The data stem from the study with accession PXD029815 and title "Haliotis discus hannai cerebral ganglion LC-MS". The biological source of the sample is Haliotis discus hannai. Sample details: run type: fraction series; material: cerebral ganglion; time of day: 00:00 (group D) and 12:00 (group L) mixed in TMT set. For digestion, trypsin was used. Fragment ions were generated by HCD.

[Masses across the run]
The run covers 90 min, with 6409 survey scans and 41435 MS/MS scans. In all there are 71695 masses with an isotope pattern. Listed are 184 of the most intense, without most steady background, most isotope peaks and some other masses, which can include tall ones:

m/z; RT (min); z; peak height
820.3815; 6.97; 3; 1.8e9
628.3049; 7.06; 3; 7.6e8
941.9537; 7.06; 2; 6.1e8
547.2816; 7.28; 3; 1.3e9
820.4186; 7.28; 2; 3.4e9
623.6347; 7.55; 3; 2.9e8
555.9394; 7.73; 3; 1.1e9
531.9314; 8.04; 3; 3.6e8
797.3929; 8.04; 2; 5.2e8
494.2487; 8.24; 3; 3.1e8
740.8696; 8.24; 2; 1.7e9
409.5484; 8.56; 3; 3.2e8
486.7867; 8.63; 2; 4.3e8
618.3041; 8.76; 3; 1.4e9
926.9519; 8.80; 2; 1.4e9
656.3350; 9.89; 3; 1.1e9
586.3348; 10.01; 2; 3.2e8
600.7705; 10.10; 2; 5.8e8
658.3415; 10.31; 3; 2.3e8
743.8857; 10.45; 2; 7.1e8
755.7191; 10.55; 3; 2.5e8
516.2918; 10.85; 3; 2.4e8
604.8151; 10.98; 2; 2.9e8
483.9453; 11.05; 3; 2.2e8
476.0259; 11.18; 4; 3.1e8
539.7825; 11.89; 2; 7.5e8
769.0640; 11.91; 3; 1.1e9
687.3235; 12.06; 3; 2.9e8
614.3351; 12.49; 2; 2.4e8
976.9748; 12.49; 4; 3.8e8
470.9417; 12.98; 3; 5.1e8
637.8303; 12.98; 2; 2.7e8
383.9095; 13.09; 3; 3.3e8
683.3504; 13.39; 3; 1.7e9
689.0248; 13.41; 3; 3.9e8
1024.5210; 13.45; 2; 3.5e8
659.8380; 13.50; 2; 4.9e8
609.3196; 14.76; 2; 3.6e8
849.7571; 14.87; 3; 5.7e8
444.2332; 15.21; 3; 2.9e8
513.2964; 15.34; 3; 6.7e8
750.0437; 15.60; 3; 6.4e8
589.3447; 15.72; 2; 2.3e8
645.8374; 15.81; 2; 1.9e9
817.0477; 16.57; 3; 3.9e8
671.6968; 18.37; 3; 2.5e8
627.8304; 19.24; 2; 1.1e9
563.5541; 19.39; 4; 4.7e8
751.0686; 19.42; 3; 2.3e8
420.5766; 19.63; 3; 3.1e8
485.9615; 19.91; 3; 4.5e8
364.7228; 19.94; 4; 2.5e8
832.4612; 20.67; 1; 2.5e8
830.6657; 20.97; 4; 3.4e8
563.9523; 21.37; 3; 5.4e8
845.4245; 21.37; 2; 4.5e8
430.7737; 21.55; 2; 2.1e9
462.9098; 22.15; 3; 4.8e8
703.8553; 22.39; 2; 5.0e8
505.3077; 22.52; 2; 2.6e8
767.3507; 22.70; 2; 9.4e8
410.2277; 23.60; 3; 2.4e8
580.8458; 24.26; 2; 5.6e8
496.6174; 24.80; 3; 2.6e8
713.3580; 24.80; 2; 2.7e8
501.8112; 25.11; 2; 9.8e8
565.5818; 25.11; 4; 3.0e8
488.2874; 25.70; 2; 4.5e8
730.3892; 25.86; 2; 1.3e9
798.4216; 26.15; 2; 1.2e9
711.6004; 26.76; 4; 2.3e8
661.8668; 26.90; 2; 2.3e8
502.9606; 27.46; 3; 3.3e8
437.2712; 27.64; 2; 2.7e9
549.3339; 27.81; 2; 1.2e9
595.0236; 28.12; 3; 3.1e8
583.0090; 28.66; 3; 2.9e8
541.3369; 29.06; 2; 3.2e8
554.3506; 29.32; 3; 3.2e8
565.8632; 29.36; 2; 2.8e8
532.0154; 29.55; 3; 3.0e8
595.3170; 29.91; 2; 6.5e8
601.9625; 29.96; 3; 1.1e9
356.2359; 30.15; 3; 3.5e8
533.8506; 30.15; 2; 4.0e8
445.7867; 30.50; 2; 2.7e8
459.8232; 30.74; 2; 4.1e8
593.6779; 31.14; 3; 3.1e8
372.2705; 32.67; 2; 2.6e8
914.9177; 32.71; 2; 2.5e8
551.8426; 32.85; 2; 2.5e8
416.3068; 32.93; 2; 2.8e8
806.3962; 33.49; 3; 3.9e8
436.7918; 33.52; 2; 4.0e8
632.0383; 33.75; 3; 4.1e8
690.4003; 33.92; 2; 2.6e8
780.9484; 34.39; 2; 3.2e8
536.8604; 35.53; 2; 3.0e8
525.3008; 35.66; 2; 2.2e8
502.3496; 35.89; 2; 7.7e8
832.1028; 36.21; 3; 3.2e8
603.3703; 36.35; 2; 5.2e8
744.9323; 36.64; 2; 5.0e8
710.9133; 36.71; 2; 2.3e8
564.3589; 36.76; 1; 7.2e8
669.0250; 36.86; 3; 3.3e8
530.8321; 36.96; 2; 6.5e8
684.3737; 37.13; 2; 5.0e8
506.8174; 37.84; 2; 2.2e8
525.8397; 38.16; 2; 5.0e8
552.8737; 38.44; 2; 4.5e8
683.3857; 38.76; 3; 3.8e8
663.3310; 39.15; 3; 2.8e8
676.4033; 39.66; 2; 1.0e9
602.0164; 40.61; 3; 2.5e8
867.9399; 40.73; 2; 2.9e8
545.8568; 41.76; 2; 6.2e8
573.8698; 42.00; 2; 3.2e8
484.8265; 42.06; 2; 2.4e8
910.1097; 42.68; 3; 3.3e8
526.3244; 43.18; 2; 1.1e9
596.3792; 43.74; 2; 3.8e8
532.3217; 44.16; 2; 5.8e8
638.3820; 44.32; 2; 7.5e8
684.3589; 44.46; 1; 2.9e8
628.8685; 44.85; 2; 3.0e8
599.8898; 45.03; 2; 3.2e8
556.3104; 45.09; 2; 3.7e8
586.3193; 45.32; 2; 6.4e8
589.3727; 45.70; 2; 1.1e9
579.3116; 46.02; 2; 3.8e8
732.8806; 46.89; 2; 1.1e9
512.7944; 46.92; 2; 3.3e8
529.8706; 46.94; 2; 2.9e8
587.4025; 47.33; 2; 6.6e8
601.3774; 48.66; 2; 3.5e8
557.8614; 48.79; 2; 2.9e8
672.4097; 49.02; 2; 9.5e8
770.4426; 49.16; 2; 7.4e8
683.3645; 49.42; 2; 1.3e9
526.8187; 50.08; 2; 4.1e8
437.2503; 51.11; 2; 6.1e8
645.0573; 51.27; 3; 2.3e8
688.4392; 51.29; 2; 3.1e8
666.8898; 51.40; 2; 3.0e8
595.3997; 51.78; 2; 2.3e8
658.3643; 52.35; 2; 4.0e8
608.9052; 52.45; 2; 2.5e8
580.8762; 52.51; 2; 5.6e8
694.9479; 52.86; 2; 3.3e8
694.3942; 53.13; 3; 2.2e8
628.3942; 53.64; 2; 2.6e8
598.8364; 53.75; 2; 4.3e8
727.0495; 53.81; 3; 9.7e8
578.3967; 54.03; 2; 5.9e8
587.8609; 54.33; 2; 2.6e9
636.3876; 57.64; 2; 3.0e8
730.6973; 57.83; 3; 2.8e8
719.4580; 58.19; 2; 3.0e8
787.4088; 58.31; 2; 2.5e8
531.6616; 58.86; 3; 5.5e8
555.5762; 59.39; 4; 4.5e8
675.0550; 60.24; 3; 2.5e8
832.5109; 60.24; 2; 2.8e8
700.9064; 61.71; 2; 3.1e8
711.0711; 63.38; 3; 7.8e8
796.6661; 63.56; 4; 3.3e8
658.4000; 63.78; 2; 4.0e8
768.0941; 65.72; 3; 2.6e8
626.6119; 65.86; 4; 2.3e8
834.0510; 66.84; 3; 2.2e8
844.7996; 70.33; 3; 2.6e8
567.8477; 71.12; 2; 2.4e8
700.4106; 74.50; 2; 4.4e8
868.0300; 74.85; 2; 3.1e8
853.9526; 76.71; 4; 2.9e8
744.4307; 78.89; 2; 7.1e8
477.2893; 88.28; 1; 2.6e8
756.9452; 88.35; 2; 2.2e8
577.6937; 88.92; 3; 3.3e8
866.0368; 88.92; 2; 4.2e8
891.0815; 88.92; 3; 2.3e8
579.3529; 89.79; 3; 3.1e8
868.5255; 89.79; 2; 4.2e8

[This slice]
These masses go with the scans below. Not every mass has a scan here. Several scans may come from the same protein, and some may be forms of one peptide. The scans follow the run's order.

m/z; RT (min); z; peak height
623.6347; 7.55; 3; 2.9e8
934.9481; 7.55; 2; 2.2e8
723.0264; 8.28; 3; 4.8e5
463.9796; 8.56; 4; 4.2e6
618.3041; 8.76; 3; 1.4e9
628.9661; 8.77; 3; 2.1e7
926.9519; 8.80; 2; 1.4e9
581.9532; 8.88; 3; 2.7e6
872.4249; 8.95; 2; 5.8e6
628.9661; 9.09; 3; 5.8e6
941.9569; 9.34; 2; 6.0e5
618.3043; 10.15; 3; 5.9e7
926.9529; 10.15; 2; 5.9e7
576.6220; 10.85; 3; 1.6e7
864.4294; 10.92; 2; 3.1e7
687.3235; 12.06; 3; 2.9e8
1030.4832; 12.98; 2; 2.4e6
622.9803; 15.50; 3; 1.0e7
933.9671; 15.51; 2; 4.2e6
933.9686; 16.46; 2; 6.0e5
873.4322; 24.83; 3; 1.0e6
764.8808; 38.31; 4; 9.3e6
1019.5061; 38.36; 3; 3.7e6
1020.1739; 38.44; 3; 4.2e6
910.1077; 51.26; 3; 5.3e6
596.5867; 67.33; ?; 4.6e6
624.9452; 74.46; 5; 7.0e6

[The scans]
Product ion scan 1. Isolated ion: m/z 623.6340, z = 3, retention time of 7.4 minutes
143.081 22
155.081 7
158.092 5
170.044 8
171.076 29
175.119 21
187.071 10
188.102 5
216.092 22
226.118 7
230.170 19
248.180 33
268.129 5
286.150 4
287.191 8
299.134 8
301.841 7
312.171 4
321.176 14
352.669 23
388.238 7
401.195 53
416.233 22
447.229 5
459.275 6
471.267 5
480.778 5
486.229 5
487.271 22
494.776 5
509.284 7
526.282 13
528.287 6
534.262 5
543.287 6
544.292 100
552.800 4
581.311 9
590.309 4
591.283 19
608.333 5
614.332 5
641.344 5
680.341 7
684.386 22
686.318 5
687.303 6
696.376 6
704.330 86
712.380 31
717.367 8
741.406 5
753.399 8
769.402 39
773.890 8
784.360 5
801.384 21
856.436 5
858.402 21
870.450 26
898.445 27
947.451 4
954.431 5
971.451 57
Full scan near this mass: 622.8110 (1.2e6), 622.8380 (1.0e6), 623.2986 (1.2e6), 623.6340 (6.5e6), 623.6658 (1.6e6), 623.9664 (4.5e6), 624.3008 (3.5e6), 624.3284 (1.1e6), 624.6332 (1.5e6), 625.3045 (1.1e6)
Hits:
- (tmt)-GEAGPAGEP(ox)GPP(ox)GSSGQR (0.90)
From: Type I collagen (A0A3G1ZIU1, Haliotis discus)
Peak annotations: P(ox)G-CO internal (143.081) | GP internal (155.081) | y1-NH3 (158.092) | P(ox)G internal (171.076) | y1 (175.119) | GE internal (187.071) | AGP internal (226.118) | whole tag (230.170) | P(ox)GP internal (268.129) | y2-NH3 (286.150) | b1 (287.191) | y7++ (352.669) | a2 (388.238) | y8++ (401.195) | b2 (416.233) | y4 (447.229) | a3 (459.275) | y10++ (486.229) | b3 (487.271) | b4-H2O (526.282) | y5 (534.262) | b4 (544.292) | y6 (591.283) | b5 (641.344) | a6 (684.386) | y7-H2O (686.318) | y7-NH3 (687.303) | y7 (704.330) | b6 (712.380) | a7 (741.406) | b7 (769.402) | y8-NH3 (784.360) | y8 (801.384) | y9 (858.402) | a8 (870.450) | b8 (898.445) | y10-NH3 (954.431) | y10 (971.451)

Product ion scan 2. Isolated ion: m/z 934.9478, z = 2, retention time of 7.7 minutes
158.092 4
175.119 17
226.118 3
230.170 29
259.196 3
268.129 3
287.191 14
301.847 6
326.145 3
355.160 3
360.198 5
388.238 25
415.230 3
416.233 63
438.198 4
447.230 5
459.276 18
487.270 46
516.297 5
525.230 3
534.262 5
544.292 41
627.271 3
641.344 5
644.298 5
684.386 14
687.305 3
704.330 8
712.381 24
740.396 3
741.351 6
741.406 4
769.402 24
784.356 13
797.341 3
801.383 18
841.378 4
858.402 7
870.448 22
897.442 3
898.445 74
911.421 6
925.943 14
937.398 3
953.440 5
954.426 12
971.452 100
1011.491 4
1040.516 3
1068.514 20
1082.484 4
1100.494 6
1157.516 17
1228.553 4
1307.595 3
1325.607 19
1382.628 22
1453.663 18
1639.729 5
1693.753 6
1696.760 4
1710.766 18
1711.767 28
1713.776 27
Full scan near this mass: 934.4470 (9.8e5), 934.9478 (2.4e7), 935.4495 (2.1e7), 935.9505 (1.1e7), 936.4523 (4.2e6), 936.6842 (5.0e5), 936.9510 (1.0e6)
Same neutral mass as scan 1, at another charge and at about the same time. The peaks in common include that scan's b8, y1, y4, y5, y7, y8, y9 and y10.
Hits:
- (tmt)-GEAGPAGEP(ox)GPP(ox)GSSGQR (0.75)
- another sequence or form (0.25)
From: Type I collagen (A0A3G1ZIU1, Haliotis discus), if the peptide is right
Peak annotations: y1-NH3 (158.092) | y1 (175.119) | AGP internal (226.118) | whole tag (230.170) | a1 (259.196) | P(ox)GP internal (268.129) | b1 (287.191) | EAGP internal (355.160) | y3 (360.198) | a2 (388.238) | b2 (416.233) | P(ox)GPP(ox)G internal (438.198) | y4 (447.230) | a3 (459.276) | b3 (487.270) | a4 (516.297) | PAGEP(ox)G internal (525.230) | y5 (534.262) | b4 (544.292) | b5 (641.344) | a6 (684.386) | y7-NH3 (687.305) | y7 (704.330) | b6 (712.381) | a7 (741.406) | b7 (769.402) | y8-NH3 (784.356) | y8 (801.383) | y9-NH3 (841.378) | y9 (858.402) | a8 (870.448) | b8 (898.445) | prec-H2O++ (925.943) | y10-H2O (953.440) | y10-NH3 (954.426) | y10 (971.452) | b9 (1011.491) | a10 (1040.516) | b10 (1068.514) | y11-H2O (1082.484) | y11 (1100.494) | y12 (1157.516) | y13 (1228.553) | y14-H2O (1307.595) | y14 (1325.607) | y15 (1382.628) | y16 (1453.663)

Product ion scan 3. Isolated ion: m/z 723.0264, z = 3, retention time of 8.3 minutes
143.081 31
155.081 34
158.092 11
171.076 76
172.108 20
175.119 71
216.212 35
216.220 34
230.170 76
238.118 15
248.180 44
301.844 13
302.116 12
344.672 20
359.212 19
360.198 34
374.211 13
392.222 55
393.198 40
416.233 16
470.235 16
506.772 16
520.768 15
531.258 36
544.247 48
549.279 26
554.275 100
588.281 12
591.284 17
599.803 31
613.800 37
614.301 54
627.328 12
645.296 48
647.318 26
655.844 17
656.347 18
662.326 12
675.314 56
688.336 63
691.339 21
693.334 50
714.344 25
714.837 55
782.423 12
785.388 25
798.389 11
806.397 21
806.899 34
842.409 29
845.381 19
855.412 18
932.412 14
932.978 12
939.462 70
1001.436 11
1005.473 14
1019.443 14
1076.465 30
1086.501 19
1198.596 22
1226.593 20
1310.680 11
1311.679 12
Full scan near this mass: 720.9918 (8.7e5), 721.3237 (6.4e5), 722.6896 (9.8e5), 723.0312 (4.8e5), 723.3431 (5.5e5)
Hits:
- (tmt)-GDRGEAGPAGEPGPPGSSGQR selected as M+2 (0.99)
From: Type I collagen (A0A3G1ZIU1, Haliotis discus)
Peak annotations: y1-NH3 (158.092) | y1 (175.119) | whole tag (230.170) | y7++ (344.672) | y3 (360.198) | y8++ (393.198) | y10++ (470.235) | b9++ (520.768) | b10++ (549.279) | y6 (591.284) | b11++ (613.800) | b11++ M+1 (614.301) | b12++ (662.326) | y7 (688.336) | y8 (785.388) | b6-NH3 (798.389) | y9 (842.409) | b7-NH3 (855.412) | y10 (939.462) | a11 (1198.596) | b11 (1226.593)

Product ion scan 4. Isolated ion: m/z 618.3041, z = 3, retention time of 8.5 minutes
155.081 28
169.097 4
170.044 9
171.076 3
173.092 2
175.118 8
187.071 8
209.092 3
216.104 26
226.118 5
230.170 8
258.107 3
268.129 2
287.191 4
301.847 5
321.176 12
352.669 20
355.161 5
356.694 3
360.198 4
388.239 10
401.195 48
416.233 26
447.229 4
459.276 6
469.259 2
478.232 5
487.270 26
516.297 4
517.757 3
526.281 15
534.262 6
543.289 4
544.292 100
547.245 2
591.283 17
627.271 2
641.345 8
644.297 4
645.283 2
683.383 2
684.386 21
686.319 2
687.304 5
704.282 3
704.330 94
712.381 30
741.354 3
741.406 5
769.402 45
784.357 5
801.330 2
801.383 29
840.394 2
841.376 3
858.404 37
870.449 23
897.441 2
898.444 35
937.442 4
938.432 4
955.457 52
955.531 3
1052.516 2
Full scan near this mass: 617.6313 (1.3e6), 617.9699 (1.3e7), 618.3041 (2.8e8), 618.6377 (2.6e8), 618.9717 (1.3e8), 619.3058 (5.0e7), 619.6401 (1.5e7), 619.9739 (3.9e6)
Compared with scan 1, the neutral mass is about 15.99 Da lighter. Recurring here: that scan's y4, y5, y6, y7, y7++, y8, y8++ and y9. Shifted by that mass, divided by the ion's charge: that scan's y10 to 955.457, y10++ to 478.232.
Hits:
- (tmt)-GEAGPAGEPGPP(ox)GSSGQR (0.90)
From: Type I collagen (A0A3G1ZIU1, Haliotis discus)
Peak annotations: GP internal (155.081) | PA internal (169.097) | P(ox)G internal (171.076) | y1 (175.118) | GE internal (187.071) | AGP internal (226.118) | whole tag (230.170) | EAG internal (258.107) | GPP(ox) internal (268.129) | b1 (287.191) | y7++ (352.669) | EAGP internal (355.161) | y3 (360.198) | a2 (388.239) | y8++ (401.195) | b2 (416.233) | y4 (447.229) | a3 (459.276) | b3-H2O (469.259) | y10++ (478.232) | b3 (487.270) | a4 (516.297) | b4-H2O (526.281) | y5 (534.262) | b4 (544.292) | y6 (591.283) | b5 (641.345) | a6 (684.386) | y7-H2O (686.319) | y7-NH3 (687.304) | y7 (704.330) | b6 (712.381) | a7 (741.406) | b7 (769.402) | y8-NH3 (784.357) | y8 (801.383) | y9-H2O (840.394) | y9-NH3 (841.376) | y9 (858.404) | a8 (870.449) | b8 (898.444) | y10-H2O (937.442) | y10-NH3 (938.432) | y10 (955.457) | b10 (1052.516)

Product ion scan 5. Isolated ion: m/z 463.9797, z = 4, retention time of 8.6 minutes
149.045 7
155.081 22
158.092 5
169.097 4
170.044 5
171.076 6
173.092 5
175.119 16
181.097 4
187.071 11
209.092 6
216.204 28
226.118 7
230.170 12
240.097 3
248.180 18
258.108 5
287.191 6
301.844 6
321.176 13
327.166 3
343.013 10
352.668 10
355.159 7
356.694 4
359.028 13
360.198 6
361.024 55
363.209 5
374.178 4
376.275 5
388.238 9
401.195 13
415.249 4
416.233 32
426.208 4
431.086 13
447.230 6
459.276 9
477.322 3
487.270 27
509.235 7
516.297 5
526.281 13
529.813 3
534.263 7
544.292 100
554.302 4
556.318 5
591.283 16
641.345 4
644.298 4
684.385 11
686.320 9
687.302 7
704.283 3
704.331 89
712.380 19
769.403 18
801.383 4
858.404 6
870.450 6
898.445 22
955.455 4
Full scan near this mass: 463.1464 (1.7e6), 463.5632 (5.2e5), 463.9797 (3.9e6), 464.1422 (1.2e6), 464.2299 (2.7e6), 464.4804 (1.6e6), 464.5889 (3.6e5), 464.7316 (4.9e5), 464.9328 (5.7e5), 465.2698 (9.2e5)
Same neutral mass as scan 4, at another charge and at about the same time. Shared peaks include that scan's y5, y6, y7, y7++, y8, y8++, y9 and y10.
Hits:
- (tmt)-GEAGPAGEPGPP(ox)GSSGQR (0.90)
From: Type I collagen (A0A3G1ZIU1, Haliotis discus)
Peak annotations: GP internal (155.081) | y1-NH3 (158.092) | PA internal (169.097) | P(ox)G internal (171.076) | y1 (175.119) | GE internal (187.071) | AGP internal (226.118) | whole tag (230.170) | EAG-H2O internal (240.097) | EAG internal (258.108) | b1 (287.191) | y7++ (352.668) | EAGP internal (355.159) | y3 (360.198) | a2 (388.238) | y8++ (401.195) | b2 (416.233) | y4 (447.230) | a3 (459.276) | b3 (487.270) | PAGEPG internal (509.235) | a4 (516.297) | b4-H2O (526.281) | y5 (534.263) | b4 (544.292) | y6 (591.283) | b5 (641.345) | a6 (684.385) | y7-H2O (686.320) | y7-NH3 (687.302) | y7 (704.331) | b6 (712.380) | b7 (769.403) | y8 (801.383) | y9 (858.404) | a8 (870.450) | b8 (898.445) | y10 (955.455)

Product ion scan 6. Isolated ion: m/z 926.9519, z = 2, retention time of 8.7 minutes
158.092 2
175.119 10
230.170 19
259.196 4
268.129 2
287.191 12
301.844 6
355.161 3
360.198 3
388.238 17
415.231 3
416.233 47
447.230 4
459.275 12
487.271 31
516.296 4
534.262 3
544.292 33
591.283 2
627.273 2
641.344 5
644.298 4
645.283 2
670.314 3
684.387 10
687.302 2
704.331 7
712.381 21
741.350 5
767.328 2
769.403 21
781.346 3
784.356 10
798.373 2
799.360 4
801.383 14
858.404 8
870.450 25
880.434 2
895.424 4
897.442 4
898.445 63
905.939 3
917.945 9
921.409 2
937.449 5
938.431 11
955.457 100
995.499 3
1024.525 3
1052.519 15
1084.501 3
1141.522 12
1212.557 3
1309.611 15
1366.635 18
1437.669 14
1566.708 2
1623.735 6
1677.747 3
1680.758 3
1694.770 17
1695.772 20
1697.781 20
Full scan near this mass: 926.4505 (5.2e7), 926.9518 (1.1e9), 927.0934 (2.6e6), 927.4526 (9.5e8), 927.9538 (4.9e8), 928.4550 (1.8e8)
Same neutral mass as scan 5, in a different charge state and at about the same time. Shared peaks include that scan's y3, y4, y5, y6, y7, y8, y9 and y10.
Hits:
- (tmt)-GEAGPAGEPGPP(ox)GSSGQR (0.90)
From: Type I collagen (A0A3G1ZIU1, Haliotis discus)
Peak annotations: y1-NH3 (158.092) | y1 (175.119) | whole tag (230.170) | a1 (259.196) | GPP(ox) internal (268.129) | b1 (287.191) | EAGP internal (355.161) | y3 (360.198) | a2 (388.238) | b2 (416.233) | y4 (447.230) | a3 (459.275) | b3 (487.271) | a4 (516.296) | y5 (534.262) | b4 (544.292) | y6 (591.283) | b5 (641.344) | a6 (684.387) | y7-NH3 (687.302) | y7 (704.331) | b6 (712.381) | b7 (769.403) | y8-NH3 (784.356) | y8 (801.383) | y9 (858.404) | a8 (870.450) | b8-H2O (880.434) | b8 (898.445) | prec-H2O++ (917.945) | y10-H2O (937.449) | y10-NH3 (938.431) | y10 (955.457) | b9 (995.499) | a10 (1024.525) | b10 (1052.519) | y11 (1084.501) | y12 (1141.522) | y13 (1212.557) | y14 (1309.611) | y15 (1366.635) | y16 (1437.669) | y17 (1566.708)

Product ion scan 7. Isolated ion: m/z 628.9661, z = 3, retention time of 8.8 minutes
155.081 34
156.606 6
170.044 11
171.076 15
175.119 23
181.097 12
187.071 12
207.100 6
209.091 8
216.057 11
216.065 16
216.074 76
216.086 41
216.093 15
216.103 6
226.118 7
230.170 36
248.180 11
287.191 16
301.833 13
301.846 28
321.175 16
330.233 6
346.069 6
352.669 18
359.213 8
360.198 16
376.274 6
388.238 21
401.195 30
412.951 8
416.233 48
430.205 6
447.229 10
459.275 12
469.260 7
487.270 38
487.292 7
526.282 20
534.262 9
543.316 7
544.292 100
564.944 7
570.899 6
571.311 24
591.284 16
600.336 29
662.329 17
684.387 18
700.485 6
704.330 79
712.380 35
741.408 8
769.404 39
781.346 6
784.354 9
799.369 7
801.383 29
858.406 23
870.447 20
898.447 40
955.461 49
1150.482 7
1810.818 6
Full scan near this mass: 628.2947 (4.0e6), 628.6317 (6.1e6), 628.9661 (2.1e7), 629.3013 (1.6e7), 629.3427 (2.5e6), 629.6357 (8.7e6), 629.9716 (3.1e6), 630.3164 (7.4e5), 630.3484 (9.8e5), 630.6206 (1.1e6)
Compared with scan 1, the neutral mass is about 16.00 Da heavier. The peaks in common include that scan's b7, b8, y1, y4, y5, y6, y7 and y7++.
Hits:
- (tmt)-GEAGPAGEP(ox)GP(ox)P(ox)GSSGQR (0.70)
- another sequence or form (0.30)
From: Type I collagen (A0A3G1ZIU1, Haliotis discus), if the peptide is right
Peak annotations: GP internal (155.081) | P(ox)G internal (171.076) | y1 (175.119) | GE internal (187.071) | AGP internal (226.118) | whole tag (230.170) | b1 (287.191) | y7++ (352.669) | y3 (360.198) | a2 (388.238) | b2 (416.233) | y4-NH3 (430.205) | y4 (447.229) | a3 (459.275) | b3-H2O (469.260) | b3 (487.270) | b4-H2O (526.282) | y5 (534.262) | b4 (544.292) | y6 (591.284) | a6 (684.387) | y7 (704.330) | b6 (712.380) | a7 (741.408) | b7 (769.404) | y8-H2O (799.369) | a8 (870.447) | b8 (898.447)

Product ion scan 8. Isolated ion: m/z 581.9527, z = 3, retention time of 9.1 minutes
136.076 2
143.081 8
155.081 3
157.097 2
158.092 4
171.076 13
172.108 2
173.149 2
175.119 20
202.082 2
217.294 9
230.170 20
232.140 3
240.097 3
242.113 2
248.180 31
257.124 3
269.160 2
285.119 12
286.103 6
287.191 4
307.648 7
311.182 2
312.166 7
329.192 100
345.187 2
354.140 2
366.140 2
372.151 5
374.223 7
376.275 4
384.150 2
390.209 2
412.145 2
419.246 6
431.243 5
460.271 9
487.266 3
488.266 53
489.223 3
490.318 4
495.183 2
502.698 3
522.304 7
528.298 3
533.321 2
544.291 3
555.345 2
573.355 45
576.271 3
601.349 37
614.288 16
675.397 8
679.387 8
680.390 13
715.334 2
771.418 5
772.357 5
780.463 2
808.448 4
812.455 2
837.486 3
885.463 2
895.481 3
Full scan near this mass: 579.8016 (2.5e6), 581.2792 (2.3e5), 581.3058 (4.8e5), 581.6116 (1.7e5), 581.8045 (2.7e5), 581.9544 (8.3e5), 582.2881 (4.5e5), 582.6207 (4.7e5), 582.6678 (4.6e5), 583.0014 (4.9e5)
Hits:
- (tmt)-GSGGIP(ox)GNSGTP(ox)GDPGR (0.75)
- another sequence or form (0.25)
From: Type I collagen (A0A3G1ZIU1, Haliotis discus), if the peptide is right
Peak annotations: P(ox)G-CO internal (143.081) | PG internal (155.081) | y1-NH3 (158.092) | P(ox)G internal (171.076) | y1 (175.119) | NS internal (202.082) | whole tag (230.170) | y2 (232.140) | P(ox)GN internal (285.119) | P(ox)GD internal (286.103) | b1 (287.191) | y6++ (307.648) | y3-H2O (311.182) | y3-NH3 (312.166) | y3 (329.192) | P(ox)GNS internal (372.151) | b2 (374.223) | b3 (431.243) | a4 (460.271) | b4 (488.266) | a5 (573.355) | prec-NH3+++ (576.271) | b5 (601.349) | y6 (614.288) | y7 (715.334) | b7 (771.418) | y8 (772.357) | b8 (885.463)

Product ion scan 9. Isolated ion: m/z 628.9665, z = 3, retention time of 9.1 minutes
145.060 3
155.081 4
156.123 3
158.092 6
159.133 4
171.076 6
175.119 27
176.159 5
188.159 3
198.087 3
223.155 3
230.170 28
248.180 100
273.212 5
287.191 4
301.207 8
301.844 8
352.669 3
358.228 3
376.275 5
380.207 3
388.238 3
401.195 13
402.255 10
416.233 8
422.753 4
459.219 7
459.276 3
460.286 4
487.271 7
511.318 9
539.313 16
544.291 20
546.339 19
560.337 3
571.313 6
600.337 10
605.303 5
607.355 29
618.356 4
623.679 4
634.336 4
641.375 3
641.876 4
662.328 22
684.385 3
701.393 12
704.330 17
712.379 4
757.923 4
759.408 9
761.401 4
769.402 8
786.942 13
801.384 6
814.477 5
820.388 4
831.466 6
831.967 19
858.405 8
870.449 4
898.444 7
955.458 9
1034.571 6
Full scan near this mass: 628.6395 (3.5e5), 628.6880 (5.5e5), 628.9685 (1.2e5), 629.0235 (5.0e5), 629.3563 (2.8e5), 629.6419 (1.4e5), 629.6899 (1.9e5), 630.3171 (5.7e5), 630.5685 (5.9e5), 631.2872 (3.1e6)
Hits: no reliable match

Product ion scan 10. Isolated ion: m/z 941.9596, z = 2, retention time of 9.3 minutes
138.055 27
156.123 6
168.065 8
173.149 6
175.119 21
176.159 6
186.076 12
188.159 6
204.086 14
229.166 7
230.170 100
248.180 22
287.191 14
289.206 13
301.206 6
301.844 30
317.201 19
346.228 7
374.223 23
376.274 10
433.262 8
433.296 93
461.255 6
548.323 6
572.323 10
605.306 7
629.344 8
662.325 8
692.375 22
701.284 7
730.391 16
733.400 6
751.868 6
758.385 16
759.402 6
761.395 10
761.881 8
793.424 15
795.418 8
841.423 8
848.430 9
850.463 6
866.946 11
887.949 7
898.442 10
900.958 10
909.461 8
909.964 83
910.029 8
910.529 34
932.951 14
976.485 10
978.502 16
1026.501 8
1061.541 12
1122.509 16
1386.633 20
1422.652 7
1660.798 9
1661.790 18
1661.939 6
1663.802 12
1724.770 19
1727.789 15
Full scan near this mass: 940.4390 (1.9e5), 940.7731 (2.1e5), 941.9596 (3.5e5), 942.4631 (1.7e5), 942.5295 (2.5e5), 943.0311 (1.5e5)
Hits:
- (tmt)-SGPTGEM(ox)GQTGSDGK(tmt) (0.90)
From: Type I collagen (A0A3G1ZIU1, Haliotis discus)
Peak annotations: whole tag (230.170) | a1 (289.206) | b1 (317.201) | a2 (346.228) | b2 (374.223) | y1 (376.274) | y2 (433.296) | y3 (548.323) | b4 (572.323) | b5 (629.344) | y5 (692.375) | a6 (730.391) | b6 (758.385) | y6 (793.424) | b7-CH4SO (841.423) | b8-CH4SO (898.442) | prec-CH4SO++ (909.964) | prec-H2O++ (932.951) | y8 (978.502) | b9-CH4SO (1026.501) | y9-CH4SO (1061.541) | b13-CH4SO (1386.633)

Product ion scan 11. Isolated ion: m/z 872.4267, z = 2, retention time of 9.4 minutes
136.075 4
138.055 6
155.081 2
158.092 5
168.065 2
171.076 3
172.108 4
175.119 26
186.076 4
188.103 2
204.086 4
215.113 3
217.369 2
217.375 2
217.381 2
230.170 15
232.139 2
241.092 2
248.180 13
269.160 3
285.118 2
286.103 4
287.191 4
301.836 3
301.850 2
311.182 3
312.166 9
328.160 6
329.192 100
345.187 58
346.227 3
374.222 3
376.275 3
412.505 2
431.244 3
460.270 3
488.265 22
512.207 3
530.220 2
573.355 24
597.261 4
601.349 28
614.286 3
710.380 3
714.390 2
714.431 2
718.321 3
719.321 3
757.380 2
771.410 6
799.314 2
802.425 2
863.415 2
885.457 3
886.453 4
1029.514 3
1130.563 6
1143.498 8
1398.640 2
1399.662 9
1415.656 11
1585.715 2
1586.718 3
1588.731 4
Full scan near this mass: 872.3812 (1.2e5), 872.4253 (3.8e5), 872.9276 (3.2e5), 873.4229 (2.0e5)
Hits:
- (tmt)-GSGGIP(ox)GNSGTP(ox)GDPGR (0.70)
- another sequence or form (0.30)
From: Type I collagen (A0A3G1ZIU1, Haliotis discus), if the peptide is right
Peak annotations: PG internal (155.081) | y1-NH3 (158.092) | P(ox)G internal (171.076) | y1 (175.119) | y2-NH3 (215.113) | whole tag (230.170) | y2 (232.139) | P(ox)GN internal (285.118) | P(ox)GD internal (286.103) | b1 (287.191) | y3-H2O (311.182) | y3-NH3 (312.166) | y3 (329.192) | a2 (346.227) | b2 (374.222) | b3 (431.244) | a4 (460.270) | b4 (488.265) | P(ox)GNSGT internal (530.220) | a5 (573.355) | y6-NH3 (597.261) | b5 (601.349) | y6 (614.286) | b6 (714.390) | b7 (771.410) | prec-H2O++ (863.415) | b8 (885.457) | b10 (1029.514) | b11 (1130.563) | y12 (1143.498) | b14-NH3 (1398.640) | b14 (1415.656)

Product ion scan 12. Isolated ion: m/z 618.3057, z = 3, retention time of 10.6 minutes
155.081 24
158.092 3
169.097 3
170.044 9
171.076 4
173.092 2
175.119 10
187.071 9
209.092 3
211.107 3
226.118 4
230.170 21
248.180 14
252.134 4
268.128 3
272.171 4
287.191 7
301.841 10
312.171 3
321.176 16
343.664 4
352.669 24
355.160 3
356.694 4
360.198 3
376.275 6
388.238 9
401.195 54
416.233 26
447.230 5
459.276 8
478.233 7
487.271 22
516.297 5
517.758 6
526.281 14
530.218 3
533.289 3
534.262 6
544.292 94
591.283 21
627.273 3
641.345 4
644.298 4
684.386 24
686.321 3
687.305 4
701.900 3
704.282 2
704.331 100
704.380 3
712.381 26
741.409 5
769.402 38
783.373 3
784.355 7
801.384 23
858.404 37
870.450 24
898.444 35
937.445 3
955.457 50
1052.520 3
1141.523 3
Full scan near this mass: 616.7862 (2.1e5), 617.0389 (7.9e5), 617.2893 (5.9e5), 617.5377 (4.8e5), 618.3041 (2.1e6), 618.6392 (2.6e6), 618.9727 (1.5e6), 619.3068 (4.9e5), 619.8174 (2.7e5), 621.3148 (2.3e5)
Same precursor as scan 4, but 2 min later. The peaks in common include scan 4's y6, y7, y7++, y8, y8++, y9, y10 and y10++.
Hits:
- (tmt)-GEAGPAGEPGPP(ox)GSSGQR (0.90)
From: Type I collagen (A0A3G1ZIU1, Haliotis discus)
Peak annotations: GP internal (155.081) | y1-NH3 (158.092) | PA internal (169.097) | P(ox)G internal (171.076) | y1 (175.119) | GE internal (187.071) | PP(ox) internal (211.107) | AGP internal (226.118) | whole tag (230.170) | PGP internal (252.134) | GPP(ox) internal (268.128) | b1 (287.191) | y7-H2O++ (343.664) | y7++ (352.669) | EAGP internal (355.160) | y3 (360.198) | a2 (388.238) | y8++ (401.195) | b2 (416.233) | y4 (447.230) | a3 (459.276) | y10++ (478.233) | b3 (487.271) | a4 (516.297) | b4-H2O (526.281) | P(ox)GSSGQ internal (530.218) | y5 (534.262) | b4 (544.292) | y6 (591.283) | b5 (641.345) | a6 (684.386) | y7-H2O (686.321) | y7-NH3 (687.305) | y7 (704.331) | b6 (712.381) | a7 (741.409) | b7 (769.402) | y8-H2O (783.373) | y8-NH3 (784.355) | y8 (801.384) | y9 (858.404) | a8 (870.450) | b8 (898.444) | y10-H2O (937.445) | y10 (955.457) | b10 (1052.520) | y12 (1141.523)

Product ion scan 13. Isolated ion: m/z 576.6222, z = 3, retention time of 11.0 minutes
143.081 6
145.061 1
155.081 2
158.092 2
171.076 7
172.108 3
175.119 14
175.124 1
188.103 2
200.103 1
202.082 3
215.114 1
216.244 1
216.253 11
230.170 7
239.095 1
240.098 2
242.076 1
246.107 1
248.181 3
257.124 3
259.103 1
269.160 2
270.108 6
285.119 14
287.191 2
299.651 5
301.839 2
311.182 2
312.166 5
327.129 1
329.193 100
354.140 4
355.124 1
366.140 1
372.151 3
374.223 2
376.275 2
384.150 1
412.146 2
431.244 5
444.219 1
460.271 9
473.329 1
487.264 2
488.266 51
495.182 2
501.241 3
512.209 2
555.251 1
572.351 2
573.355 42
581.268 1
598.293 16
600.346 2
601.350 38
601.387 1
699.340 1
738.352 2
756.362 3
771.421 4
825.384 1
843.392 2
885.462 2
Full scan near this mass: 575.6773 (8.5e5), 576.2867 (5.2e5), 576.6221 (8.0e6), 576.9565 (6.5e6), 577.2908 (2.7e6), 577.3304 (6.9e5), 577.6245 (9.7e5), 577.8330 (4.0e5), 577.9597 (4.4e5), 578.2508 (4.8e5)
Hits:
- (tmt)-GSGGIP(ox)GNSGTPGDPGR (0.75)
- another sequence or form (0.25)
From: Type I collagen (A0A3G1ZIU1, Haliotis discus), if the peptide is right
Peak annotations: P(ox)G-CO internal (143.081) | SG internal (145.061) | PG internal (155.081) | y1-NH3 (158.092) | P(ox)G internal (171.076) | y1 (175.119) | NS internal (202.082) | y2-NH3 (215.114) | whole tag (230.170) | SGT internal (246.107) | GNS internal (259.103) | PGD internal (270.108) | P(ox)GN internal (285.119) | b1 (287.191) | y6++ (299.651) | y3-H2O (311.182) | y3-NH3 (312.166) | GDPG internal (327.129) | y3 (329.193) | P(ox)GNS internal (372.151) | b2 (374.223) | b3 (431.244) | y4 (444.219) | a4 (460.271) | b4 (488.266) | y5 (501.241) | y12-H2O++ (555.251) | a5 (573.355) | y6-NH3 (581.268) | y6 (598.293) | b5 (601.350) | y7 (699.340) | y8-H2O (738.352) | y8 (756.362) | b7 (771.421) | y9-H2O (825.384) | y9 (843.392) | b8 (885.462)

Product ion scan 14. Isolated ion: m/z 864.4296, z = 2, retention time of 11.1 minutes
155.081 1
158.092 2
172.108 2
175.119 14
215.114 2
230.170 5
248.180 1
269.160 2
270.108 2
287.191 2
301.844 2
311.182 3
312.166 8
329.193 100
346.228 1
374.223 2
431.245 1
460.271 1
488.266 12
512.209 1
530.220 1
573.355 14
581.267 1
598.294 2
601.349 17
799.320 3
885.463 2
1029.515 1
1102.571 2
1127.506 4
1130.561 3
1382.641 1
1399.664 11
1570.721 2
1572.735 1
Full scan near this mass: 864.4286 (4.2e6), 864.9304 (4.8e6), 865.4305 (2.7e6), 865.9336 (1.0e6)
Hits:
- (tmt)-GSGGIP(ox)GNSGTPGDPGR (0.70)
- another sequence or form (0.30)
From: Type I collagen (A0A3G1ZIU1, Haliotis discus), if the peptide is right
Peak annotations: PG internal (155.081) | y1-NH3 (158.092) | y1 (175.119) | y2-NH3 (215.114) | whole tag (230.170) | PGD internal (270.108) | b1 (287.191) | y3-H2O (311.182) | y3-NH3 (312.166) | y3 (329.193) | a2 (346.228) | b2 (374.223) | b3 (431.245) | a4 (460.271) | b4 (488.266) | P(ox)GNSGT internal (530.220) | a5 (573.355) | y6-NH3 (581.267) | y6 (598.294) | b5 (601.349) | b8 (885.463) | b10 (1029.515) | a11 (1102.571) | y12 (1127.506) | b11 (1130.561) | b14-NH3 (1382.641) | b14 (1399.664)

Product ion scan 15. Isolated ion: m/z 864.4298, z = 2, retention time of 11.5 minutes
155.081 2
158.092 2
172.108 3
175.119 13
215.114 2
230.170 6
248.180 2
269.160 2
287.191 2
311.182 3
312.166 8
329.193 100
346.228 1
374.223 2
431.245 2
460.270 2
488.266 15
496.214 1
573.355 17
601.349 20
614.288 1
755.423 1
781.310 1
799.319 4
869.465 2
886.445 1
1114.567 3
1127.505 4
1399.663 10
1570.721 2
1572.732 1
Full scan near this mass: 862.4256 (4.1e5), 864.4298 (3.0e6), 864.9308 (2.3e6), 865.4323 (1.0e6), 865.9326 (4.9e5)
Hits:
- (tmt)-GSGGIPGNSGTP(ox)GDPGR (0.70)
- another sequence or form (0.30)
From: Type I collagen (A0A3G1ZIU1, Haliotis discus), if the peptide is right
Peak annotations: PG internal (155.081) | y1-NH3 (158.092) | y1 (175.119) | y2-NH3 (215.114) | whole tag (230.170) | b1 (287.191) | y3-H2O (311.182) | y3-NH3 (312.166) | y3 (329.193) | a2 (346.228) | b2 (374.223) | b3 (431.245) | a4 (460.270) | b4 (488.266) | a5 (573.355) | b5 (601.349) | y6 (614.288) | b7 (755.423) | b8 (869.465) | b11 (1114.567) | y12 (1127.505) | b14 (1399.663)

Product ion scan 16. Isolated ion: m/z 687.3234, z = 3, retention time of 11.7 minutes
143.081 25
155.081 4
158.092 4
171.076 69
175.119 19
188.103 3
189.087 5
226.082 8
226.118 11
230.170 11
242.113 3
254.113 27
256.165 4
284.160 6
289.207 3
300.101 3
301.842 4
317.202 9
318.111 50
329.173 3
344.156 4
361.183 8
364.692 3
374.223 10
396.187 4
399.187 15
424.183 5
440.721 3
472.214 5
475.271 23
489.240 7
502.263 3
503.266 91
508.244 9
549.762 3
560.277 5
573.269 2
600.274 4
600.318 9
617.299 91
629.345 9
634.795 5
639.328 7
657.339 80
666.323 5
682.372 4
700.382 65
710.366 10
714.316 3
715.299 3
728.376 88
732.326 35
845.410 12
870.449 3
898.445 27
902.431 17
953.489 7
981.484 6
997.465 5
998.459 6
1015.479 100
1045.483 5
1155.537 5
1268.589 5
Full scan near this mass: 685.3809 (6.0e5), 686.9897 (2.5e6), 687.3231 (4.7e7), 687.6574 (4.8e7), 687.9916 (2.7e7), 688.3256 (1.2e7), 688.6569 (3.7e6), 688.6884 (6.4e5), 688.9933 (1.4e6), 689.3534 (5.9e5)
Hits:
- (tmt)-SGEPGAP(ox)GM(ox)P(ox)GLDGAQGER (0.75)
- another sequence or form (0.25)
From: Type I collagen (A0A3G1ZIU1, Haliotis discus), if the peptide is right
Peak annotations: P(ox)G-CO internal (143.081) | PG internal (155.081) | y1-NH3 (158.092) | P(ox)G internal (171.076) | y1 (175.119) | PGA internal (226.118) | whole tag (230.170) | GAP(ox) internal (242.113) | P(ox)GL internal (284.160) | a1 (289.207) | b1 (317.202) | P(ox)GM(ox) internal (318.111) | y3-NH3 (344.156) | y3 (361.183) | b2 (374.223) | PGAP(ox)G internal (396.187) | P(ox)GLD internal (399.187) | y4-NH3 (472.214) | a3 (475.271) | y4 (489.240) | b3 (503.266) | y10++ (508.244) | y5 (560.277) | y6-NH3 (600.274) | b4 (600.318) | y6 (617.299) | a5 (629.345) | b5-H2O (639.328) | b5 (657.339) | a6 (700.382) | b6-H2O (710.366) | y7-H2O (714.316) | y7-NH3 (715.299) | b6 (728.376) | y7 (732.326) | y8 (845.410) | a8 (870.449) | b8 (898.445) | y9 (902.431) | b9-CH4SO (981.484) | y10-H2O (997.465) | y10-NH3 (998.459) | y10 (1015.479) | b9 (1045.483) | y12-CH4SO (1155.537) | y13-CH4SO (1268.589)

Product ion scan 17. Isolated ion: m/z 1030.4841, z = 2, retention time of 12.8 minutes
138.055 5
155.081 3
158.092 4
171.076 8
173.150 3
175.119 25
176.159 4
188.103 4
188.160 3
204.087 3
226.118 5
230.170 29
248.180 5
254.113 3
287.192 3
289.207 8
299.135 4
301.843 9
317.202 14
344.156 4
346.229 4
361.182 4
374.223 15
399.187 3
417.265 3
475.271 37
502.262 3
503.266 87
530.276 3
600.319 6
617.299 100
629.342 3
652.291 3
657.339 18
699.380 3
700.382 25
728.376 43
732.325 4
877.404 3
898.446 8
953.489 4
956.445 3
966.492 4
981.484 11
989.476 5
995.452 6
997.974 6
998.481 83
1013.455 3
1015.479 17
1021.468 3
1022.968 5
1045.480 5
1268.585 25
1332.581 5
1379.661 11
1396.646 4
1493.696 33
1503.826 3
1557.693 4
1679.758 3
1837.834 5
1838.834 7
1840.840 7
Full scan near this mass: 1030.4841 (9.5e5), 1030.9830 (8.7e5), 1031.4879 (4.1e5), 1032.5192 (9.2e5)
Hits:
- (tmt)-SGEPGAP(ox)GM(ox)P(ox)GLDGAQGER (0.75)
- another sequence or form (0.25)
From: Type I collagen (A0A3G1ZIU1, Haliotis discus), if the peptide is right
Peak annotations: PG internal (155.081) | y1-NH3 (158.092) | P(ox)G internal (171.076) | y1 (175.119) | PGA internal (226.118) | whole tag (230.170) | a1 (289.207) | GAP(ox)G internal (299.135) | b1 (317.202) | y3-NH3 (344.156) | a2 (346.229) | y3 (361.182) | b2 (374.223) | P(ox)GLD internal (399.187) | a3 (475.271) | b3 (503.266) | b4 (600.319) | y6 (617.299) | a5 (629.342) | b5 (657.339) | a6 (700.382) | b6 (728.376) | y7 (732.325) | b8 (898.446) | b9-CH4SO (981.484) | prec-CH4SO++ (998.481) | y10 (1015.479) | prec-H2O++ (1021.468) | b9 (1045.480) | y13-CH4SO (1268.585) | y13 (1332.581) | b13-CH4SO (1379.661) | y15-CH4SO (1396.646) | y16-CH4SO (1493.696) | y16 (1557.693) | y18-CH4SO (1679.758)

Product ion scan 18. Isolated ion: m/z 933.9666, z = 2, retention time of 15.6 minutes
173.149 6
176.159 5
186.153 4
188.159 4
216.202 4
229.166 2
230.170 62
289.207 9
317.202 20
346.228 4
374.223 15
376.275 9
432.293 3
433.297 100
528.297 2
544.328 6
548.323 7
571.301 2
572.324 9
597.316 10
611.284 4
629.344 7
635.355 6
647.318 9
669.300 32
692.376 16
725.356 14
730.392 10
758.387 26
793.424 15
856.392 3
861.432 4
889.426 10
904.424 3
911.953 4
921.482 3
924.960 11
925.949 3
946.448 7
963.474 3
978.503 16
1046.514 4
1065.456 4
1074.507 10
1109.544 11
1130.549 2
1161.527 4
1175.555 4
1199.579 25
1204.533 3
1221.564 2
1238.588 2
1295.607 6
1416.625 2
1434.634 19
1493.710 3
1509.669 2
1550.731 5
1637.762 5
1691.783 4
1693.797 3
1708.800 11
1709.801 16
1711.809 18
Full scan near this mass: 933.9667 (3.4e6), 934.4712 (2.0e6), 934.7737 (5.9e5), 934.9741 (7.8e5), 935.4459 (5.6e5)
Against scan 10, the neutral mass is about 15.99 Da lighter. Shared peaks include scan 10's b5, b6, y1, y2, y3, y5, y6 and y8.
Hits:
- (tmt)-SGPTGEMGQTGSDGK(tmt) (0.99)
From: Type I collagen (A0A3G1ZIU1, Haliotis discus)
Peak annotations: whole tag (230.170) | a1 (289.207) | b1 (317.202) | a2 (346.228) | b2 (374.223) | y1 (376.275) | y2 (433.297) | a4 (544.328) | y3 (548.323) | b4 (572.324) | y10-NH3++ (611.284) | b5 (629.344) | y4 (635.355) | y5 (692.376) | a6 (730.392) | b6 (758.387) | y6 (793.424) | a7 (861.432) | b7 (889.426) | y7 (921.482) | prec-H2O++ (924.960) | b8 (946.448) | y8 (978.503) | a9 (1046.514) | b9 (1074.507) | y9 (1109.544) | b10 (1175.555) | y10-NH3 (1221.564) | y10 (1238.588) | y11 (1295.607) | b13-H2O (1416.625) | b13 (1434.634) | y13 (1493.710) | y14 (1550.731)

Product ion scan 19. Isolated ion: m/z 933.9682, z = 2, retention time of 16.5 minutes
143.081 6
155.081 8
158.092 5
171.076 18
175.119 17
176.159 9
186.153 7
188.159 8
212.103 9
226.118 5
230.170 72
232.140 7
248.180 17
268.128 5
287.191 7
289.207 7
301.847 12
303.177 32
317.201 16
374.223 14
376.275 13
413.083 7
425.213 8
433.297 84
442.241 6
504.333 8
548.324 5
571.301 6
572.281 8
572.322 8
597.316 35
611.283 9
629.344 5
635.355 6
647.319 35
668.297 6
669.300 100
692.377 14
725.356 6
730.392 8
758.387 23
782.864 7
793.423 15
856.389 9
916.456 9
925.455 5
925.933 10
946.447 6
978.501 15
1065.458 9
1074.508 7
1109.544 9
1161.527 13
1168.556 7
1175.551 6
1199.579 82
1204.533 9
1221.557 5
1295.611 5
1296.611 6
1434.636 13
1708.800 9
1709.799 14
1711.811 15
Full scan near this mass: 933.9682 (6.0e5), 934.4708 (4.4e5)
Same precursor as scan 18. Recurring here: that scan's y2, y3, y4, y5, y6, y8, y9 and y11.
Hits:
- (tmt)-SGPTGEMGQTGSDGK(tmt) (0.99)
From: Type I collagen (A0A3G1ZIU1, Haliotis discus)
Peak annotations: whole tag (230.170) | a1 (289.207) | b1 (317.201) | b2 (374.223) | y1 (376.275) | y2 (433.297) | y3 (548.324) | b4 (572.322) | y10-NH3++ (611.283) | b5 (629.344) | y4 (635.355) | y5 (692.377) | a6 (730.392) | b6 (758.387) | y6 (793.423) | prec-NH3++ (925.455) | b8 (946.447) | y8 (978.501) | b9 (1074.508) | y9 (1109.544) | b10 (1175.551) | y10-NH3 (1221.557) | y11 (1295.611) | y11 M+1 (1296.611) | b13 (1434.636)

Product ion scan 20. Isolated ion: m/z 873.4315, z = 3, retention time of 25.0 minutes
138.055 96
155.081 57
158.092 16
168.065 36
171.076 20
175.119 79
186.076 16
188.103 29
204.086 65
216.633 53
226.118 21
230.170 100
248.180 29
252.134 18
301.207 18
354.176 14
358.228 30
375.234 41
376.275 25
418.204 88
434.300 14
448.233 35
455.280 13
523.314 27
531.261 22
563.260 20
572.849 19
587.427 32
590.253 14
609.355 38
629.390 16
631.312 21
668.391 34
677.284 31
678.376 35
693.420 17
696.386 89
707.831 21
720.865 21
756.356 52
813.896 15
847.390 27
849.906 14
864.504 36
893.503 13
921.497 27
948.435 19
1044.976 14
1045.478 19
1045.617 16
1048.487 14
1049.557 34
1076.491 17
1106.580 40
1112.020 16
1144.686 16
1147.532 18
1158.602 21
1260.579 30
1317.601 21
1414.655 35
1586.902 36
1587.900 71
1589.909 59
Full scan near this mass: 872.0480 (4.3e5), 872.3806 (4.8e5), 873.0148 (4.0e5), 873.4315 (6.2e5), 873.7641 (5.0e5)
Hits:
- (tmt)-AGPPGSPGAQGPPGPSGATGLSGDGGER selected as M+1 (0.99)
From: Type I collagen (A0A3G1ZIU1, Haliotis discus)
Peak annotations: y1-NH3 (158.092) | y1 (175.119) | PGA internal (226.118) | whole tag (230.170) | GPP internal (252.134) | b1 (301.207) | PGAQ internal (354.176) | b2 (358.228) | y4 (418.204) | b3 (455.280) | y6 (590.253) | b5 (609.355) | a6 (668.391) | y7 (677.284) | b6-H2O (678.376) | b6 (696.386) | y16++ (707.831) | y17++ (756.356) | y9 (847.390) | a9 (893.503) | b9 (921.497) | y10 (948.435) | b10 (1049.557) | y12 (1076.491) | b11 (1106.580) | y14 (1260.579) | y15 (1317.601) | y16 (1414.655)

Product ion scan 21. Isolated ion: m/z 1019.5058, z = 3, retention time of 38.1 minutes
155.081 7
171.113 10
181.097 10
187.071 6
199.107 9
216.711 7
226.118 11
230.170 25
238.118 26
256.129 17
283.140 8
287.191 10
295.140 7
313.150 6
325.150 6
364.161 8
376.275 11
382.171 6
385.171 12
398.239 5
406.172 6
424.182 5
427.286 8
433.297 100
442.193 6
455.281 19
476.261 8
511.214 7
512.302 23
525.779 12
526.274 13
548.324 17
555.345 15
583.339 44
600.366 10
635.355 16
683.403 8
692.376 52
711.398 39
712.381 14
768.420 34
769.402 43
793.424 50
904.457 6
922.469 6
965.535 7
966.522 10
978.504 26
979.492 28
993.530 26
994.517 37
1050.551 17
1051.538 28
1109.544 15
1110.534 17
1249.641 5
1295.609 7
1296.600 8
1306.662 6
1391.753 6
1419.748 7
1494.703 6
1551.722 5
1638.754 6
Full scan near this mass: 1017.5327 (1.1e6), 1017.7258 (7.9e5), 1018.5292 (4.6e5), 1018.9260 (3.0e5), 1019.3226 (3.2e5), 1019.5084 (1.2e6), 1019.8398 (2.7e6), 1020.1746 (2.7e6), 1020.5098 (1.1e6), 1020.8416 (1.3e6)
Against scan 19, the neutral mass is about 1189.57 Da heavier. The peaks in common include that scan's y2, y3, y4, y5, y6, y8, y9 and y11.
Hits:
- (tmt)-GPAGAQ(deam)GPQGPTGLSGPTGEMGQTGSDGK(tmt) (0.55)
- (tmt)-GPAGAQGPQ(deam)GPTGLSGPTGEMGQTGSDGK(tmt) (0.30)
Localization is not certain.
From: Type I collagen (A0A3G1ZIU1, Haliotis discus)
Peak annotations (first sequence): GP internal (155.081) | GL internal (171.113) | PT-H2O internal (181.097) | Q(deam)G internal (187.071) | PT internal (199.107) | PQ internal (226.118) | whole tag (230.170) | GPT-H2O internal (238.118) | GPT internal (256.129) | GPQ internal (283.140) | b1 (287.191) | GPTG internal (313.150) | y1 (376.275) | PTGE internal (385.171) | a3 (427.286) | y2 (433.297) | b3 (455.281) | b4 (512.302) | y3 (548.324) | a5 (555.345) | b5 (583.339) | y4 (635.355) | y5 (692.376) | b6 (712.381) | b7 (769.402) | y6 (793.424) | y7-NH3 (904.457) | a9 (966.522) | y8 (978.504) | b9 (994.517) | b10 (1051.538) | y9 (1109.544) | b12 (1249.641) | y11 (1295.609) | b13 (1306.662) | a14 (1391.753) | b14 (1419.748)

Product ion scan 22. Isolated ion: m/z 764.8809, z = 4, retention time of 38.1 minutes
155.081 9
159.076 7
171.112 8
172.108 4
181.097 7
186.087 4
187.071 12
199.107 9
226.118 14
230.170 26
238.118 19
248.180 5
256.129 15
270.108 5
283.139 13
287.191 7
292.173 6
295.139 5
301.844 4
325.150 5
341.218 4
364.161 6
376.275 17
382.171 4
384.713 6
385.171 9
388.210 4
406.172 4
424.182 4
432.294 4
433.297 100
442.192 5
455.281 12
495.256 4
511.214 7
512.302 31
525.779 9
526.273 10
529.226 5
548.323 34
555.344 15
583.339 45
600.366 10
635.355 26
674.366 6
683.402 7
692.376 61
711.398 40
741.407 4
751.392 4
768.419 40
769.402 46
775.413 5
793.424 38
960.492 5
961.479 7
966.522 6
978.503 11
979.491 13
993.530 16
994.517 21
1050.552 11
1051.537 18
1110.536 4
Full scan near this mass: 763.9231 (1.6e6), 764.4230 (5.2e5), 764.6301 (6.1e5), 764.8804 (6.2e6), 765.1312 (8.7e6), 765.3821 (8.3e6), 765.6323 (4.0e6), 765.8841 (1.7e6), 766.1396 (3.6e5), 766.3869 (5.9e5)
Hits:
- (tmt)-GPAGAQGPQGPTGLSGPTGEMGQ(deam)TGSDGK(tmt) (0.45)
- (tmt)-GPAGAQGPQ(deam)GPTGLSGPTGEMGQTGSDGK(tmt) (0.35)
- (tmt)-GPAGAQGPQGPTGLSGPTGEMGQTGSDGK(tmt) selected as M+1 (0.10)
From: Type I collagen (A0A3G1ZIU1, Haliotis discus)
Peak annotations (first sequence): GP internal (155.081) | TG internal (159.076) | GL internal (171.112) | PT-H2O internal (181.097) | QG internal (186.087) | GE internal (187.071) | PT internal (199.107) | PQ internal (226.118) | whole tag (230.170) | GPT-H2O internal (238.118) | GPT internal (256.129) | QGP internal (283.139) | b1 (287.191) | y1 (376.275) | PTGE internal (385.171) | y6-H2O++ (388.210) | y2 (433.297) | b3 (455.281) | b4 (512.302) | y3 (548.323) | a5 (555.344) | b5 (583.339) | y4 (635.355) | y5-H2O (674.366) | a6 (683.402) | y5 (692.376) | b6 (711.398) | b7-NH3 (751.392) | b7 (768.419) | y6-H2O (775.413) | y6 (793.424) | y8-H2O (961.479) | y8 (979.491) | b9 (993.530) | b10 (1050.552) | y9 (1110.536)

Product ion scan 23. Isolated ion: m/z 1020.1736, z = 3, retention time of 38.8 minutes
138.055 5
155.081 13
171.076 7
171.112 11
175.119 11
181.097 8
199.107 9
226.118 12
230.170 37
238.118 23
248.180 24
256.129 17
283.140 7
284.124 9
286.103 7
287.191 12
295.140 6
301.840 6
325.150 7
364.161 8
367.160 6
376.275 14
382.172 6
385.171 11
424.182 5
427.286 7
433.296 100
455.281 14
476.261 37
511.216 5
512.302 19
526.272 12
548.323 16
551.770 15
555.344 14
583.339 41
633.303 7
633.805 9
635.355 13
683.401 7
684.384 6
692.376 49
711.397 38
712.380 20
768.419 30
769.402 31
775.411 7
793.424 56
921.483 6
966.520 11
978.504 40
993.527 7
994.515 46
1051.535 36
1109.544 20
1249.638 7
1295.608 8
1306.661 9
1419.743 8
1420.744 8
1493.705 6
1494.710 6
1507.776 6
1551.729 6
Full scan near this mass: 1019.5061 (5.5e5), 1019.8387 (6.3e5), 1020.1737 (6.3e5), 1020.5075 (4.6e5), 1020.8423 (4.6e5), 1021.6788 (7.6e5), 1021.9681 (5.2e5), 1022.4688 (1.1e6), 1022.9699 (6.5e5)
Hits:
- (tmt)-GPAGAQGPQ(deam)GPTGLSGPTGEMGQTGSDGK(tmt) selected as M+2 (0.55)
- (tmt)-GPAGAQ(deam)GPQGPTGLSGPTGEMGQTGSDGK(tmt) selected as M+2 (0.35)
From: Type I collagen (A0A3G1ZIU1, Haliotis discus)
Peak annotations (first sequence): GP internal (155.081) | GL internal (171.112) | PT-H2O internal (181.097) | PT internal (199.107) | PAG internal (226.118) | whole tag (230.170) | GPT-H2O internal (238.118) | GPT internal (256.129) | QGP internal (283.140) | GPQ(deam) internal (284.124) | b1 (287.191) | y1 (376.275) | Q(deam)GPT internal (385.171) | a3 (427.286) | y2 (433.296) | b3 (455.281) | b4 (512.302) | y3 (548.323) | a5 (555.344) | b5 (583.339) | y4 (635.355) | a6 (683.401) | y5 (692.376) | b6 (711.397) | b7 (768.419) | y6-H2O (775.411) | y6 (793.424) | y7 (921.483) | a9 (966.520) | y8 (978.504) | b9 (994.515) | b10 (1051.535) | y9 (1109.544) | b12 (1249.638) | y11 (1295.608) | b13 (1306.661) | b14 (1419.743) | b14 M+1 (1420.744) | y13 (1493.705) | y13 M+1 (1494.710)

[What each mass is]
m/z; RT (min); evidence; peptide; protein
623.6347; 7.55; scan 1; (tmt)-GEAGPAGEP(ox)GPP(ox)GSSGQR; Type I collagen (A0A3G1ZIU1)
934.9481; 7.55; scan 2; (tmt)-GEAGPAGEP(ox)GPP(ox)GSSGQR (uncertain); Type I collagen (A0A3G1ZIU1), if the peptide is right
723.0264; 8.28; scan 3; (tmt)-GDRGEAGPAGEPGPPGSSGQR selected as M+2; Type I collagen (A0A3G1ZIU1)
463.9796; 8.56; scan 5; (tmt)-GEAGPAGEPGPP(ox)GSSGQR; Type I collagen (A0A3G1ZIU1)
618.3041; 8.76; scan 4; (tmt)-GEAGPAGEPGPP(ox)GSSGQR; Type I collagen (A0A3G1ZIU1)
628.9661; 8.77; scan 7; (tmt)-GEAGPAGEP(ox)GP(ox)P(ox)GSSGQR (uncertain); Type I collagen (A0A3G1ZIU1), if the peptide is right
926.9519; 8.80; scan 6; (tmt)-GEAGPAGEPGPP(ox)GSSGQR; Type I collagen (A0A3G1ZIU1)
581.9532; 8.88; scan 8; (tmt)-GSGGIP(ox)GNSGTP(ox)GDPGR (uncertain); Type I collagen (A0A3G1ZIU1), if the peptide is right
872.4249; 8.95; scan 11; (tmt)-GSGGIP(ox)GNSGTP(ox)GDPGR (uncertain); Type I collagen (A0A3G1ZIU1), if the peptide is right
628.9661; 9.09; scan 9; unassigned; -
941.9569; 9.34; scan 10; (tmt)-SGPTGEM(ox)GQTGSDGK(tmt); Type I collagen (A0A3G1ZIU1)
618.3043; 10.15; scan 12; (tmt)-GEAGPAGEPGPP(ox)GSSGQR; Type I collagen (A0A3G1ZIU1)
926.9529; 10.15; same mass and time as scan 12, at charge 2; (tmt)-GEAGPAGEPGPP(ox)GSSGQR; Type I collagen (A0A3G1ZIU1)
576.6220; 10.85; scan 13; (tmt)-GSGGIP(ox)GNSGTPGDPGR (uncertain); Type I collagen (A0A3G1ZIU1), if the peptide is right
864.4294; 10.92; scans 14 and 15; (tmt)-GSGGIPGNSGTP(ox)GDPGR (uncertain); Type I collagen (A0A3G1ZIU1), if the peptide is right
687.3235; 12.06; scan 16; (tmt)-SGEPGAP(ox)GM(ox)P(ox)GLDGAQGER (uncertain); Type I collagen (A0A3G1ZIU1), if the peptide is right
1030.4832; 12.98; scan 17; (tmt)-SGEPGAP(ox)GM(ox)P(ox)GLDGAQGER (uncertain); Type I collagen (A0A3G1ZIU1), if the peptide is right
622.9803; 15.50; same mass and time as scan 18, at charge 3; (tmt)-SGPTGEMGQTGSDGK(tmt); Type I collagen (A0A3G1ZIU1)
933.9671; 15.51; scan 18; (tmt)-SGPTGEMGQTGSDGK(tmt); Type I collagen (A0A3G1ZIU1)
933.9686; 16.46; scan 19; (tmt)-SGPTGEMGQTGSDGK(tmt); Type I collagen (A0A3G1ZIU1)
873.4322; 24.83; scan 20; (tmt)-AGPPGSPGAQGPPGPSGATGLSGDGGER selected as M+1; Type I collagen (A0A3G1ZIU1)
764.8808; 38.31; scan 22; (tmt)-GPAGAQGPQGPTGLSGPTGEMGQ(deam)TGSDGK(tmt) (modification uncertain); Type I collagen (A0A3G1ZIU1)
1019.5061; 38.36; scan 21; (tmt)-GPAGAQ(deam)GPQGPTGLSGPTGEMGQTGSDGK(tmt) (site uncertain); Type I collagen (A0A3G1ZIU1)
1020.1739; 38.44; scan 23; (tmt)-GPAGAQGPQ(deam)GPTGLSGPTGEMGQTGSDGK(tmt) selected as M+2 (uncertain); Type I collagen (A0A3G1ZIU1)
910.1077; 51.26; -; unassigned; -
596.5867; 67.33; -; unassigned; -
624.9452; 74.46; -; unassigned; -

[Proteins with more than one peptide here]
- Scans 1, 3, 4, 5, 6, 10, 12, 18, 19, 20, 21, 22 and 23: 5 peptides of Type I collagen (A0A3G1ZIU1, Haliotis discus). These scans cover residues 718-767 and 819-846 of its 1378 residues. Scans 2, 7, 8, 11, 13, 14, 15, 16 and 17 may belong here too.